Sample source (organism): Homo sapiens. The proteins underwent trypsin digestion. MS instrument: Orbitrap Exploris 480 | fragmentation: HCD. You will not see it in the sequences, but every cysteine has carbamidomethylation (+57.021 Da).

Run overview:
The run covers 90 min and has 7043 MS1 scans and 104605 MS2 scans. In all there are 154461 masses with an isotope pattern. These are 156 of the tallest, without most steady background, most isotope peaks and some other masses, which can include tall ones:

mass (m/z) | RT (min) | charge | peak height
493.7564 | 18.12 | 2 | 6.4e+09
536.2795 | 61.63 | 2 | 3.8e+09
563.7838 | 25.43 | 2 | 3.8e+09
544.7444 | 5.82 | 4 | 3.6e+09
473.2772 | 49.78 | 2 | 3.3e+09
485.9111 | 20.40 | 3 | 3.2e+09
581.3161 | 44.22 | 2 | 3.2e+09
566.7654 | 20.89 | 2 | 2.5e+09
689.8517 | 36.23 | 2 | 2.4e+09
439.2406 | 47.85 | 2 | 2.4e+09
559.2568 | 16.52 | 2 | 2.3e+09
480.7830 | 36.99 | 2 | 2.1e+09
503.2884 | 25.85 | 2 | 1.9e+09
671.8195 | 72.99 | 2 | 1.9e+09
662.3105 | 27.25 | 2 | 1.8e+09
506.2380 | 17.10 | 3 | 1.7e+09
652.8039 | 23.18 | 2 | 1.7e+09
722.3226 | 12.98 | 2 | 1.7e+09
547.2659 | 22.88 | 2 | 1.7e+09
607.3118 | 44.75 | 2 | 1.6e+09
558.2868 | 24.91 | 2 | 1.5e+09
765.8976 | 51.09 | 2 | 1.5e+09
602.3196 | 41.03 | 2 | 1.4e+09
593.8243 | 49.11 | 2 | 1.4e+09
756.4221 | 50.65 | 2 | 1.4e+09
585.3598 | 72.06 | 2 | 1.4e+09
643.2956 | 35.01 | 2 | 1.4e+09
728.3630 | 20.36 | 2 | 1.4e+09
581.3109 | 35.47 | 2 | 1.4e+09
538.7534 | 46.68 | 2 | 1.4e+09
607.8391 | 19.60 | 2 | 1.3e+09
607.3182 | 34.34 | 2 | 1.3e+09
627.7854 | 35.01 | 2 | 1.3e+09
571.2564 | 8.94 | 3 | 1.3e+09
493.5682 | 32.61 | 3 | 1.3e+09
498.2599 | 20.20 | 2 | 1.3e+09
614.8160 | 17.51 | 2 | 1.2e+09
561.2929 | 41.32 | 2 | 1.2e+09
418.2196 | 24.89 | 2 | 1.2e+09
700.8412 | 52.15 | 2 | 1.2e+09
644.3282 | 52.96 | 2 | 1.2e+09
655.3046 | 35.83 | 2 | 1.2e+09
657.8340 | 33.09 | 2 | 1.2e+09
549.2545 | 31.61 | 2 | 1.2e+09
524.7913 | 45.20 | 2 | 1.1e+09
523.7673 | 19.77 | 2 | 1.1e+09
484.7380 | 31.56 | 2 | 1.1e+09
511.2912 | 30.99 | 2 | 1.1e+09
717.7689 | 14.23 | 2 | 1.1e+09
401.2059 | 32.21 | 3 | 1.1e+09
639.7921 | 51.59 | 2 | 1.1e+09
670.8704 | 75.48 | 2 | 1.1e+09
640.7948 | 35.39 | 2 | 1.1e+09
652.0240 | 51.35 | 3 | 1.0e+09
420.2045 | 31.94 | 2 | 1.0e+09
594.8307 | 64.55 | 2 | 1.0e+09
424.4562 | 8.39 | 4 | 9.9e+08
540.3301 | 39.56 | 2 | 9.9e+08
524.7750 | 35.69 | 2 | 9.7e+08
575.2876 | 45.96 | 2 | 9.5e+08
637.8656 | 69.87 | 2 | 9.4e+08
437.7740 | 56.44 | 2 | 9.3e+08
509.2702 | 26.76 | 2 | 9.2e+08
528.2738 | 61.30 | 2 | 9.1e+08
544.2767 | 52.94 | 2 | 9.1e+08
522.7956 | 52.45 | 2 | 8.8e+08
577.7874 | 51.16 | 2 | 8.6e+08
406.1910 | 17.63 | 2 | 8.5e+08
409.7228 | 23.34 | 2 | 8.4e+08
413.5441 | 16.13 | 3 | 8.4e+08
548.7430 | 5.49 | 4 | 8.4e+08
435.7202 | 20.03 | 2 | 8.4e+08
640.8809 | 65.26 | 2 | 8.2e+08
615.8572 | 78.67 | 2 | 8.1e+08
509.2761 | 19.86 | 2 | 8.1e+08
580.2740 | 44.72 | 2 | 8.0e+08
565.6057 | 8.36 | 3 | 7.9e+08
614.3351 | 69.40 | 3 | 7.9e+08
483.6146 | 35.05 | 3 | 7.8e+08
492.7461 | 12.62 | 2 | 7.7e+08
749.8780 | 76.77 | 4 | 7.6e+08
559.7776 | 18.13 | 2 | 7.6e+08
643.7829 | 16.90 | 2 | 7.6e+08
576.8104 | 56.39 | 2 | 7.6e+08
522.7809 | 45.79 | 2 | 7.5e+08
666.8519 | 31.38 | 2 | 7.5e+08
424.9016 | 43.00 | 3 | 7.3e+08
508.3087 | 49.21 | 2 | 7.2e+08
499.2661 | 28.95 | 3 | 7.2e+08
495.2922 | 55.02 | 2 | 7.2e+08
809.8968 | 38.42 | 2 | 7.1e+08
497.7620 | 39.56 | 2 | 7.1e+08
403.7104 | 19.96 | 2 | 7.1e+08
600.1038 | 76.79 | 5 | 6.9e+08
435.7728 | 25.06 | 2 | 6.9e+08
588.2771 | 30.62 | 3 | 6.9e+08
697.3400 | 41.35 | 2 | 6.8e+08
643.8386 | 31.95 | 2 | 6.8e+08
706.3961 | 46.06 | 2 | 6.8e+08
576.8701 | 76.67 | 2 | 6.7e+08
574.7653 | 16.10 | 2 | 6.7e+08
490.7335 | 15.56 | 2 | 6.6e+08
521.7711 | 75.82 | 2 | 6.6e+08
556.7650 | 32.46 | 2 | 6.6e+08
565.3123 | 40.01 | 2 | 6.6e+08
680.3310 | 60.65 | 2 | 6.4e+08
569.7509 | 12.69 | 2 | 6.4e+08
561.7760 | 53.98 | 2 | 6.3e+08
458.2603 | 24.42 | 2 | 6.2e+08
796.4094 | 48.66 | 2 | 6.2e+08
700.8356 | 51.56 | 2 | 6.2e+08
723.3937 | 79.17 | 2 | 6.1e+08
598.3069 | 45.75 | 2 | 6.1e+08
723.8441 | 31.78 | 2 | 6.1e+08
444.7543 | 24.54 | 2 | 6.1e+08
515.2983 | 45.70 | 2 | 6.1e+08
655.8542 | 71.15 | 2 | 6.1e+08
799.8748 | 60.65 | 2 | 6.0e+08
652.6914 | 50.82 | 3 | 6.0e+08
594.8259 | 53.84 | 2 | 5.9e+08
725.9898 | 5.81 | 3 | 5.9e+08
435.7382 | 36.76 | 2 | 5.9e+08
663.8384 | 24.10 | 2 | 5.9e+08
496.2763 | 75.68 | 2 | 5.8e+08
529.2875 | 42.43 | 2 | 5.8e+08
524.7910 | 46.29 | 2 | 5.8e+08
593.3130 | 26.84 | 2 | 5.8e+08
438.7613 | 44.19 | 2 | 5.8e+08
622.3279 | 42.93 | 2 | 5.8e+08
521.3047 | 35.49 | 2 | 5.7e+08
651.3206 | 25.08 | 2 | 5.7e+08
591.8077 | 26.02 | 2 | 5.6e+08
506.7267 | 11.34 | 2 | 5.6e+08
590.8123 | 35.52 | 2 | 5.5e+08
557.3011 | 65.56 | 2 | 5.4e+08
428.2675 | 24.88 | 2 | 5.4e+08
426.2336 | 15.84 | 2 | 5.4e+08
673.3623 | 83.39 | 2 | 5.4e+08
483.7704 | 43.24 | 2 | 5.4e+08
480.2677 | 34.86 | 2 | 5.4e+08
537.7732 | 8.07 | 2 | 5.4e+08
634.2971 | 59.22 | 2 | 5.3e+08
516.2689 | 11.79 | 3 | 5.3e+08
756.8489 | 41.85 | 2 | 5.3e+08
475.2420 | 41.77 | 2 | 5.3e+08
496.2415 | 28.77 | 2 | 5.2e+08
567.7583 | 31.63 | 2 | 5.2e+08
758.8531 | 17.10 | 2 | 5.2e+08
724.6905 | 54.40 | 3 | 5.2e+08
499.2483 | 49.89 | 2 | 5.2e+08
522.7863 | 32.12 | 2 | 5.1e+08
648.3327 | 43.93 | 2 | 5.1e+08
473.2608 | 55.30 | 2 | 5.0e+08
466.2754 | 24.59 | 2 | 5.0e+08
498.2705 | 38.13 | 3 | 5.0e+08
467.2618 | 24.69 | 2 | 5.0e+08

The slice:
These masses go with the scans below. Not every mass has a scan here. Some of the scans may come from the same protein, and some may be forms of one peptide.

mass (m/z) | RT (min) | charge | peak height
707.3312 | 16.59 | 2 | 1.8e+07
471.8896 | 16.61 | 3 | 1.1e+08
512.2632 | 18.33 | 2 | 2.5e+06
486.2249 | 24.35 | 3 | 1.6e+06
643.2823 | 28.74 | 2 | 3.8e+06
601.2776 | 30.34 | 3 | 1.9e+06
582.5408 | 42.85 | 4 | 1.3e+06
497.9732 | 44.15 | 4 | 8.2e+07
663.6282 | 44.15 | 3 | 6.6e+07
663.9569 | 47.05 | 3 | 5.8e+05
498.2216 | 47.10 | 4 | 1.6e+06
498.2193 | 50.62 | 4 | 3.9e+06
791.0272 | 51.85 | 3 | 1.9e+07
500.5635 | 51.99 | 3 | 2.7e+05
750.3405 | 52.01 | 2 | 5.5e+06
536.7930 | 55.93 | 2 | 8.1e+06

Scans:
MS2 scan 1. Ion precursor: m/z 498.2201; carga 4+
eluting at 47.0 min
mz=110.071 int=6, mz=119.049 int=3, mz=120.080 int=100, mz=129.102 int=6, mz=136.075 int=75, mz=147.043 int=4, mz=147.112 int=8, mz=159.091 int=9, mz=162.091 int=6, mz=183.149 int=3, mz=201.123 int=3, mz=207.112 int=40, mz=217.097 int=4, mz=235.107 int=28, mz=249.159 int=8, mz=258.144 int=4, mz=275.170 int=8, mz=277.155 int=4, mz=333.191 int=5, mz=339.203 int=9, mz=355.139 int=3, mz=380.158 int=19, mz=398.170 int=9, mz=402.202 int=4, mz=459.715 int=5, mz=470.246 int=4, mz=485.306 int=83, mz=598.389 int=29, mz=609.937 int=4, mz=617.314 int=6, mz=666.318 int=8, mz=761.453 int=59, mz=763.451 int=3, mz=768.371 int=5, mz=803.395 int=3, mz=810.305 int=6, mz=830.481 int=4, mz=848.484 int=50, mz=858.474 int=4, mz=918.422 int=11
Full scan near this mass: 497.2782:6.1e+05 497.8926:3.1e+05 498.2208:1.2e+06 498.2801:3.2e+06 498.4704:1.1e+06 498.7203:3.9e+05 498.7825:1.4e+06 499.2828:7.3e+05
Peak identities:
y1 147.112
y2 333.191
y3 470.246
y4 617.314
y5 803.395
y5++ 402.202
y6 918.422
y6++ 459.715
y1-H2O 129.102
immonium H 110.071
immonium F 120.080
immonium Y 136.075
immonium W 159.091
Leading candidate: YGDNNHSQGVN(+0.98)WFHWK
Reliability: 90%

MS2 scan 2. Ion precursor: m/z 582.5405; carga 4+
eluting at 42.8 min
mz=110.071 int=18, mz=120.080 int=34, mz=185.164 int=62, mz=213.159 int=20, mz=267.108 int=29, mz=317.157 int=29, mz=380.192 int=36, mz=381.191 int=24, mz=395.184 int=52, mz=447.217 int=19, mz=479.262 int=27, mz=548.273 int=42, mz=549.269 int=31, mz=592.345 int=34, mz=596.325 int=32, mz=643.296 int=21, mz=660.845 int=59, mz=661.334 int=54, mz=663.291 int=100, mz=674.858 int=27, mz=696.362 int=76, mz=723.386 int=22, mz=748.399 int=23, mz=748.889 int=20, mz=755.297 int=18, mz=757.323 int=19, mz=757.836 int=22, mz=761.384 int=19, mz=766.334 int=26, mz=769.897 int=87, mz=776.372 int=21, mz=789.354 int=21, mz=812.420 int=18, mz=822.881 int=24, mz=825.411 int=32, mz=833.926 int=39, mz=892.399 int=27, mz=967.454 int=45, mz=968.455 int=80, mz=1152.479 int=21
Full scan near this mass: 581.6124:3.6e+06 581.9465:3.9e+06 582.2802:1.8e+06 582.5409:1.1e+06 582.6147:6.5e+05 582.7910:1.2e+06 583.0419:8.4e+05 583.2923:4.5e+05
Peak identities:
y9++ 596.325
y10++ 660.845
y11++ 696.362
y12++ 769.897
y13++ 833.926
b7 789.354
b7++ 395.184
b13++ 776.372
y12-NH3++ 761.384
y13-NH3++ 825.411
b6-H2O 643.296
immonium H 110.071
immonium F 120.080
Leading candidate: GHEHSIQFAEMK(+43.01)LRPSNFR
Reliability: 35%
Other candidates: another sequence or form, probability 65%

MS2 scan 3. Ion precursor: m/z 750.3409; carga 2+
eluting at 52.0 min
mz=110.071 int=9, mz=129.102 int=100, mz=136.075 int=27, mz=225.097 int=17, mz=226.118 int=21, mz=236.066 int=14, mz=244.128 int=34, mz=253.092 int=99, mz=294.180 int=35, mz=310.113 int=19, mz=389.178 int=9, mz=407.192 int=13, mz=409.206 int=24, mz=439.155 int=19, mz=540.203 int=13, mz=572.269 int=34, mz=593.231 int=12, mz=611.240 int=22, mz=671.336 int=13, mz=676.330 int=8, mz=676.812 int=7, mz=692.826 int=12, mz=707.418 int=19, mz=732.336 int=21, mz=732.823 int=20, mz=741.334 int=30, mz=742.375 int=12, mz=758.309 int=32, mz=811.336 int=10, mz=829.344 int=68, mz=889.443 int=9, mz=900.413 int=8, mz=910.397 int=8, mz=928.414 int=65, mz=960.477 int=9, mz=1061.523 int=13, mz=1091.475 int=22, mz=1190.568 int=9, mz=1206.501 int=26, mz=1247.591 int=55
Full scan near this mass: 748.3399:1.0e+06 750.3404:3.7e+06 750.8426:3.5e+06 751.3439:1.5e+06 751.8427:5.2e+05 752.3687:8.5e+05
Peak identities:
y2 294.180
y3 409.206
y4 572.269
y5 671.336
y6 742.375
y7 889.443
y8 960.477
y9 1061.523
y10 1190.568
y11 1247.591
y12++ 692.826
b2 253.092
b3 310.113
b4 439.155
b5 540.203
b6 611.240
b7 758.309
b8 829.344
b9 928.414
b10 1091.475
b11 1206.501
b6-H2O 593.231
b8-H2O 811.336
b9-H2O 910.397
a2 225.097
a9 900.413
parent-H2O++ 741.334
DK internal 244.128
YDK internal 407.192
immonium H 110.071
immonium Y 136.075
Leading candidate: DHGETAFAVYDKF
Reliability: 99%

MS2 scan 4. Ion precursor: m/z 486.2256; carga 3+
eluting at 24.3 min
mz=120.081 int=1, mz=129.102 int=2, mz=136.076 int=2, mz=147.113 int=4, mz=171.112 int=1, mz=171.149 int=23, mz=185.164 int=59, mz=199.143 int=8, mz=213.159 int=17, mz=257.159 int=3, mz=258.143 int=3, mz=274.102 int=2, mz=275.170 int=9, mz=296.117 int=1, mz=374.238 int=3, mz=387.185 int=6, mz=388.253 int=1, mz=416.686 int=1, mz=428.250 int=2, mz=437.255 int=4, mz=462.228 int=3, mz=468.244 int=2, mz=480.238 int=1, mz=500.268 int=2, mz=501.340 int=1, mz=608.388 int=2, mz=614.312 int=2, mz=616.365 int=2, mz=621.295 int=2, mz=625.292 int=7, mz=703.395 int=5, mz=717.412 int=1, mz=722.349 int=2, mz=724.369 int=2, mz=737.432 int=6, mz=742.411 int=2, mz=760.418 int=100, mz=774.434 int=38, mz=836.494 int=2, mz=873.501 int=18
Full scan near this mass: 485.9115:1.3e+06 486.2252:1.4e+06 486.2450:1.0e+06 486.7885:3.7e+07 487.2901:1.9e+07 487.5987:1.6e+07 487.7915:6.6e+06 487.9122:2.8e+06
Peak identities: no assignments
Leading candidate: unidentified

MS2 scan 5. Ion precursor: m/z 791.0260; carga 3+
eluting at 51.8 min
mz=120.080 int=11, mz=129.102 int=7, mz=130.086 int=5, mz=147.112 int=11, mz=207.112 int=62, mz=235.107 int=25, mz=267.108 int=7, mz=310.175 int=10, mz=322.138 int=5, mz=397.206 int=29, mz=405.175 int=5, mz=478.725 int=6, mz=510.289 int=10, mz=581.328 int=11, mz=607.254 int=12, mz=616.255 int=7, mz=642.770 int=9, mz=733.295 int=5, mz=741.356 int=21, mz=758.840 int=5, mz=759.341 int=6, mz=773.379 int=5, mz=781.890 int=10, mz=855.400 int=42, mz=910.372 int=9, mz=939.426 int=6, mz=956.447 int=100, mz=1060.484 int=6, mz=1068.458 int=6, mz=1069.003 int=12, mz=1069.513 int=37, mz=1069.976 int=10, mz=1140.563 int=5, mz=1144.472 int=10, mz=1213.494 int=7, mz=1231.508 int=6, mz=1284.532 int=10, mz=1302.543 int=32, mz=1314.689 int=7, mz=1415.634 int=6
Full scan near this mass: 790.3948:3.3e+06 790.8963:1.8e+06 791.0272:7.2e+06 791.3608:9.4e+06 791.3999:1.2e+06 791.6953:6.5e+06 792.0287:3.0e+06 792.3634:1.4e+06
Peak identities:
y1 147.112
y2 310.175
y3 397.206
y4 510.289
y5 581.328
y6 741.356
y7 855.400
y8 956.447
y8++ 478.725
y10 1140.563
b2 235.107
b3 322.138
b10 1144.472
b11 1231.508
b11++ 616.255
b12 1302.543
b13 1415.634
b14++ 758.840
y1-H2O 129.102
y1-NH3 130.086
y8-NH3 939.426
y19-NH3++ 1060.484
b4-H2O 405.175
b11-H2O 1213.494
b11-H2O++ 607.254
b12-H2O 1284.532
b12-H2O++ 642.770
a2 207.112
immonium F 120.080
b14++ iso1 759.341
Leading candidate: SFSTFDKDTDSAITNCALSYK
Reliability: 99%

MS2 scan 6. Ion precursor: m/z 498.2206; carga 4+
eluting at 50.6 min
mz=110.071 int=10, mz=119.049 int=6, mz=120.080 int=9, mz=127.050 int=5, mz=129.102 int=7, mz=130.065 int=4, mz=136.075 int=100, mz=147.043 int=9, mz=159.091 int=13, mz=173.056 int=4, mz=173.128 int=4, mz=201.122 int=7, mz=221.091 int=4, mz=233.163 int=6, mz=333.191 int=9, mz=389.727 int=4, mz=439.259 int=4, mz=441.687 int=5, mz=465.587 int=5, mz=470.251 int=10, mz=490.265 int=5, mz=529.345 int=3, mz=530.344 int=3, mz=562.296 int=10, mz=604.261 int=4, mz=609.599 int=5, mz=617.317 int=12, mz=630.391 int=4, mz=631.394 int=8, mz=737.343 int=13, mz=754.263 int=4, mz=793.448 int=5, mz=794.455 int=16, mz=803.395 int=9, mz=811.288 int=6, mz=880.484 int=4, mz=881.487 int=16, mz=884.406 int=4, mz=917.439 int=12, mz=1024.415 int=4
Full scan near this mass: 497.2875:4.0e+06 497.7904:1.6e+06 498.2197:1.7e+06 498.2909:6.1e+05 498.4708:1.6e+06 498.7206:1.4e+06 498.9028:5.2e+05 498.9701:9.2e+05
Peak identities:
y2 333.191
y3 470.251
y4 617.317
y5 803.395
y6 917.439
y15+++ 609.599
b2 221.091
y1-H2O 129.102
GD internal 173.056
immonium H 110.071
immonium F 120.080
immonium Y 136.075
immonium W 159.091
Leading candidate: YGDNN(+0.98)HSQGVNWFHWK
Reliability: 40%
Other candidates: YGDN(+0.98)NHSQGVNWFHWK, probability 40%; another sequence or form, probability 20%
These differ only in where the modification sits.

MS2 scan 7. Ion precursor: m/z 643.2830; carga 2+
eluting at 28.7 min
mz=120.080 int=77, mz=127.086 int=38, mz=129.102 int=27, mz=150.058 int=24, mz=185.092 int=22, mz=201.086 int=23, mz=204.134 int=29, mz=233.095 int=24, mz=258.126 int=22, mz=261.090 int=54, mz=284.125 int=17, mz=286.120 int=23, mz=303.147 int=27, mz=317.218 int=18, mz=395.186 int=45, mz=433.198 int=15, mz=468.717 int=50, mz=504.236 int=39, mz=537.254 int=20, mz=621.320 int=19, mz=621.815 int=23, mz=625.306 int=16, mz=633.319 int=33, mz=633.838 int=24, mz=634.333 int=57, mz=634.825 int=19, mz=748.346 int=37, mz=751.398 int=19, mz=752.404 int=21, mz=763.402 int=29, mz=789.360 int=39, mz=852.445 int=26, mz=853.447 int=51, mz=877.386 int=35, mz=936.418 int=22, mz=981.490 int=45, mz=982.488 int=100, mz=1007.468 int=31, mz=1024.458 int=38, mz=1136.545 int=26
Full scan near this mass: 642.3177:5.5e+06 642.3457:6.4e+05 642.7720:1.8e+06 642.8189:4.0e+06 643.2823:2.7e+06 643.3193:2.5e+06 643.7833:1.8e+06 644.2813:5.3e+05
Peak identities:
y1 150.058
b7 789.360
b7++ 395.186
b8++ 468.717
b9 1007.468
b9++ 504.236
y2-H2O 261.090
immonium F 120.080
Leading candidate: GHEHSIQFAEM
Reliability: 75%
Other candidates: another sequence or form, probability 25%

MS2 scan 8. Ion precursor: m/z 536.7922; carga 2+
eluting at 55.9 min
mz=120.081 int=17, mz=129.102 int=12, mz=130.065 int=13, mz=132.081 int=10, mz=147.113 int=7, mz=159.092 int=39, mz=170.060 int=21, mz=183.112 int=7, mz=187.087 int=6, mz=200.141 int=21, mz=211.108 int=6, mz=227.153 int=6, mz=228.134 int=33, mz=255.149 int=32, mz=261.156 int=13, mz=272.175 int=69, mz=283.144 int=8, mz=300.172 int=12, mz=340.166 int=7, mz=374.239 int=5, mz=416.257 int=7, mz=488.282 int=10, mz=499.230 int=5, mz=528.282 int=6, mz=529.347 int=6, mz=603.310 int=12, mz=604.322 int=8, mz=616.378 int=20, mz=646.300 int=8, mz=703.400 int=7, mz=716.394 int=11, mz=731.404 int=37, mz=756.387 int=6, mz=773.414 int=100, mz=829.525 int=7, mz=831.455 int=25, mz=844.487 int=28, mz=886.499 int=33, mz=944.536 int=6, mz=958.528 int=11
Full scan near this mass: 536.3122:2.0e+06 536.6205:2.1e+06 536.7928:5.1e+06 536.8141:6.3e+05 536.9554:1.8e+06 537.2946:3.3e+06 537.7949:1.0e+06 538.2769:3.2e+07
Peak identities:
y1 147.113
y2 261.156
y3 374.239
y4 488.282
y5 603.310
y6 716.394
y7 773.414
y8 886.499
b2 300.172
y1-H2O 129.102
y7-NH3 756.387
a2 272.175
parent-NH3++ 528.282
NL-CO internal 200.141
NL internal 228.134
immonium W 159.092
Leading candidate: WLGLDNLNK
Reliability: 99%

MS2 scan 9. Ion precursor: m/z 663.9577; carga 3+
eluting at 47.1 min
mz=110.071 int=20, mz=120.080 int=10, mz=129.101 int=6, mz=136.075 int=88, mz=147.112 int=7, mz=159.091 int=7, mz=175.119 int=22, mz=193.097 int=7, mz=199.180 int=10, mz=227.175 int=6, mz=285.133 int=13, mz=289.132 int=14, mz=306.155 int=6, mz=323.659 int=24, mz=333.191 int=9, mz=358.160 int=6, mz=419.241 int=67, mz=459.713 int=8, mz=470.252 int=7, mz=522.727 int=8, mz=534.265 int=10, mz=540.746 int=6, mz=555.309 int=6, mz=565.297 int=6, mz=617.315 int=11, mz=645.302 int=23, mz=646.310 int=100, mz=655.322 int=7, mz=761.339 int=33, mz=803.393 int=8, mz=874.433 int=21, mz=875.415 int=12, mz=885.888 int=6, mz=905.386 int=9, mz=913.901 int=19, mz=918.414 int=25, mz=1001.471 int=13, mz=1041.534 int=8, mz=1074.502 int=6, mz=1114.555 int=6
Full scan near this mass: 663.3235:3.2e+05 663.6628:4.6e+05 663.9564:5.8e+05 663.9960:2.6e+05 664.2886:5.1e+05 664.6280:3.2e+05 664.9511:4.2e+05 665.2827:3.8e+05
The same neutral mass as scan 1, in a different charge state and at about the same time. The peaks in common include scan 1's y1, y2, y3, y4, y5, y6 and y6++.
Peak identities:
y1 147.112
y2 333.191
y3 470.252
y4 617.315
y5 803.393
y6 918.414
y6++ 459.713
y8 1074.502
y10++ 645.302
y15++ 913.901
y1-H2O 129.101
y15-NH3++ 905.386
a2 193.097
immonium H 110.071
immonium F 120.080
immonium Y 136.075
immonium W 159.091
Leading candidate: YGDNNHSQGVN(+0.98)WFHWK
Reliability: 99%

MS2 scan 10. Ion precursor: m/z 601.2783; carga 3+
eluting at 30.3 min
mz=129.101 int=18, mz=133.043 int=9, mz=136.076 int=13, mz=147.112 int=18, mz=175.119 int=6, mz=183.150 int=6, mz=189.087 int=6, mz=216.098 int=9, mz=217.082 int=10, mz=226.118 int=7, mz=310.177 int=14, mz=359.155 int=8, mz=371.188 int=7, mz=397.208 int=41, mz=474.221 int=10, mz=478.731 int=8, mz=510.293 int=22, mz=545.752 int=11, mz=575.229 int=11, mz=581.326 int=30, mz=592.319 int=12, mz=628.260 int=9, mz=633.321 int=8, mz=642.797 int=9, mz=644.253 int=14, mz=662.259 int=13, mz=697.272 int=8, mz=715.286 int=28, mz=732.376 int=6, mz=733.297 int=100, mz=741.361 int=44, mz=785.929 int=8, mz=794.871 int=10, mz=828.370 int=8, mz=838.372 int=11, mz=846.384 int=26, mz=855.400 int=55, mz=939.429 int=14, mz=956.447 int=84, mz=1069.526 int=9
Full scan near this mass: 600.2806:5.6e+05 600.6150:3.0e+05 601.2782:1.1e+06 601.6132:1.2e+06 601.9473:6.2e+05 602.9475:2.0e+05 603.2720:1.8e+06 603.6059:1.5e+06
Against scan 5, the neutral mass is about 569.24 Da lighter. The peaks in common include scan 5's y2, y3, y4, y5, y6, y7, y8 and y8++. Moved by the same mass, divided by the ion's charge: scan 5's b10 to 575.229 (b5 here), b11 to 662.259 (b6 here), b12 to 733.297 (b7 here), b13 to 846.384 (b8 here), b14++ to 474.221 (b9++ here).
Peak identities:
y1 147.112
y2 310.177
y3 397.208
y4 510.293
y5 581.326
y6 741.361
y6++ 371.188
y7 855.400
y8 956.447
y8++ 478.731
y9 1069.526
b3 359.155
b5 575.229
b6 662.259
b7 733.297
b8 846.384
b9++ 474.221
b15++ 828.370
y1-H2O 129.101
y7-NH3 838.372
y8-NH3 939.429
b2-H2O 226.118
b6-H2O 644.253
b7-H2O 715.286
DT-CO internal 189.087
TN internal 216.098
DT internal 217.082
immonium C(cam) 133.043
immonium Y 136.076
Leading candidate: DKDTDSAITNCALSYK
Reliability: 99%

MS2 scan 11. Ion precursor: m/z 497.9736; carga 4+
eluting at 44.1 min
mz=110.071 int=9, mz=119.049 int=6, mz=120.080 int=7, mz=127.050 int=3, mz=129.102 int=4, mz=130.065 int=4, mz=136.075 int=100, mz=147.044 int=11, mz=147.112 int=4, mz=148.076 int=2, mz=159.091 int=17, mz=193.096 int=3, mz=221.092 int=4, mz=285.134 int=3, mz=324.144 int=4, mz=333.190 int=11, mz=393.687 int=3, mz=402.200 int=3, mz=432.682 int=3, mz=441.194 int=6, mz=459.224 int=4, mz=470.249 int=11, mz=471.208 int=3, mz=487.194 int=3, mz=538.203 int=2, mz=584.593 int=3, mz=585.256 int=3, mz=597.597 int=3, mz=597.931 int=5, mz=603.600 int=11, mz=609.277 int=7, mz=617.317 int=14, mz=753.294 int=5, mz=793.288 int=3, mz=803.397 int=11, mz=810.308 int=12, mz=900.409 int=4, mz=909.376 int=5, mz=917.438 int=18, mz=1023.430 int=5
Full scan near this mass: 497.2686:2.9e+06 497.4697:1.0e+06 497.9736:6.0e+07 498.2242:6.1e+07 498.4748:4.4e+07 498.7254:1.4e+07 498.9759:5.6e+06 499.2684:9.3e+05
Compared with scan 9, this peptide measures about 0.99 Da lighter. Recurring here: scan 9's y1, y2, y3, y4 and y5. Moved by the same mass, divided by the ion's charge: scan 9's y6 to 917.438, y6++ to 459.224.
Peak identities:
y1 147.112
y2 333.190
y3 470.249
y4 617.317
y5 803.397
y5++ 402.200
y6 917.438
y6++ 459.224
y15+++ 609.277
b2 221.092
b9++ 487.194
y1-H2O 129.102
y5-NH3++ 393.687
y6-NH3 900.409
a2 193.096
FH internal 285.134
HW internal 324.144
WFH internal 471.208
NWFH internal 585.256
immonium H 110.071
immonium F 120.080
immonium Y 136.075
immonium W 159.091
Leading candidate: YGDNNHSQGVNWFHWK
Reliability: 99%

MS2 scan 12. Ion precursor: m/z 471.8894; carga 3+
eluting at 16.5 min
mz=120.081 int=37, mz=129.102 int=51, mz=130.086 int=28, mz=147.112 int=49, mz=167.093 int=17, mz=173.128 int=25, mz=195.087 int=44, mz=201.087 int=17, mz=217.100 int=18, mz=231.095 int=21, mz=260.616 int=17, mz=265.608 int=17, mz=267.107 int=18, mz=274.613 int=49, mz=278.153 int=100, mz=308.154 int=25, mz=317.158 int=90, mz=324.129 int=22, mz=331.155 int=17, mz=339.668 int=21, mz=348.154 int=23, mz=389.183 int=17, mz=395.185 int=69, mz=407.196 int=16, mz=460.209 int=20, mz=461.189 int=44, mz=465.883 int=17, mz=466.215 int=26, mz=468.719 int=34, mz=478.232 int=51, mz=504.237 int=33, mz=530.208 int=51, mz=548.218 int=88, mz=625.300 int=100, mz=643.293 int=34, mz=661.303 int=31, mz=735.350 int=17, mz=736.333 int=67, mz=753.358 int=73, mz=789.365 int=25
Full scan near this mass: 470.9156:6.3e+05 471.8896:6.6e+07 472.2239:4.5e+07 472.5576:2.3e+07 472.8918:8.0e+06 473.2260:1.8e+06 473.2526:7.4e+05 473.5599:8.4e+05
Peak identities:
y1 147.112
y2 278.153
y3 407.196
y4 478.232
y5 625.300
y6 753.358
b2 195.087
b3 324.129
b4 461.189
b4++ 231.095
b5 548.218
b5++ 274.613
b6 661.303
b6++ 331.155
b7 789.365
b7++ 395.185
b8++ 468.719
b9++ 504.237
y1-H2O 129.102
y1-NH3 130.086
y3-H2O 389.183
y6-H2O 735.350
y6-NH3 736.333
b5-H2O 530.208
b5-H2O++ 265.608
b6-H2O 643.293
b8-NH3++ 460.209
a2 167.093
parent-H2O+++ 465.883
parent-NH3+++ 466.215
AE internal 201.087
HE internal 267.107
FAE internal 348.154
immonium F 120.081
Leading candidate: GHEHSIQFAEMK
Reliability: 99%

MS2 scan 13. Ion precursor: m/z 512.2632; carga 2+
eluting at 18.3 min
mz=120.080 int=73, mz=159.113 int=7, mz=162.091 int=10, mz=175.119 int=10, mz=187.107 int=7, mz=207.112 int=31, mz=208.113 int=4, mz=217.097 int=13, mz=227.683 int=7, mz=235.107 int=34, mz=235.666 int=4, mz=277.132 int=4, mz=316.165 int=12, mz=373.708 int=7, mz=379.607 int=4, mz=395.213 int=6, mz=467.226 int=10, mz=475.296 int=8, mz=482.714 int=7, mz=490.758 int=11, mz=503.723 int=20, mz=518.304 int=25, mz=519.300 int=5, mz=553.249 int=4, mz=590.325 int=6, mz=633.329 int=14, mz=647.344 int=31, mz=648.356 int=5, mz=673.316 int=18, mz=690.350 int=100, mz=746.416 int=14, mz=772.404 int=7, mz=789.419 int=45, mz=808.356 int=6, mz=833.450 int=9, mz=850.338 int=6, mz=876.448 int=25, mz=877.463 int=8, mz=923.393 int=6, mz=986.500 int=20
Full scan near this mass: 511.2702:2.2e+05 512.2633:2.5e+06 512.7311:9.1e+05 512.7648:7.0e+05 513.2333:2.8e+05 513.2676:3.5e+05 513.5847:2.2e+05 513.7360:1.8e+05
Peak identities:
y1 175.119
y4 518.304
y5 633.329
y6 690.350
y7 789.419
y7++ 395.213
y8 876.448
b2 235.107
b2-H2O 217.097
b3-H2O 316.165
a2 207.112
SV-CO internal 159.113
SV internal 187.107
immonium F 120.080
Leading candidate: FSVGDAK(+43.01)TR
Reliability: 85%
Other candidates: another sequence or form, probability 15%

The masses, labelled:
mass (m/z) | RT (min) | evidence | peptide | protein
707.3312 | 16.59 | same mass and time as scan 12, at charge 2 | GHEHSIQFAEMK | TNC
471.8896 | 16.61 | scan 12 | GHEHSIQFAEMK | TNC
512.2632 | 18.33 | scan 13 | FSVGDAK(+43.01)TR | TNC
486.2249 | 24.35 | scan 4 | no label | -
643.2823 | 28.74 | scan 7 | GHEHSIQFAEM (uncertain) | TNC, if the peptide is right
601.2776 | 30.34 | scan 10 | DKDTDSAITNCALSYK | TNC
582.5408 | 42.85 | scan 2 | GHEHSIQFAEMK(+43.01)LRPSNFR (only a guess) | TNC, if the peptide is right
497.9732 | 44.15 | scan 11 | YGDNNHSQGVNWFHWK | TNC
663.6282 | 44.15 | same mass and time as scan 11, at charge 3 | YGDNNHSQGVNWFHWK | TNC
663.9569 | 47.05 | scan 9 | YGDNNHSQGVN(+0.98)WFHWK | TNC
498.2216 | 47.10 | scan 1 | YGDNNHSQGVN(+0.98)WFHWK | TNC
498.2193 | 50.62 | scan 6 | YGDNN(+0.98)HSQGVNWFHWK (only a guess) | TNC, if the peptide is right
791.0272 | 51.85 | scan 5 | SFSTFDKDTDSAITNCALSYK | TNC
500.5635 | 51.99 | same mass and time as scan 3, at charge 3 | DHGETAFAVYDKF | TNC
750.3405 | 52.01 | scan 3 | DHGETAFAVYDKF | TNC
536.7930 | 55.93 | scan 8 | WLGLDNLNK | TNC

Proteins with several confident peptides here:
- Scans 1, 3, 5, 8, 9, 10, 11, 12 and 13: 7 peptides of Tenascin (TNC, P24821). These scans cover residues 2055-2063, 2078-2098, 2121-2141 and 2158-2185 of its 2201 residues. Scans 2, 6 and 7 may belong here too.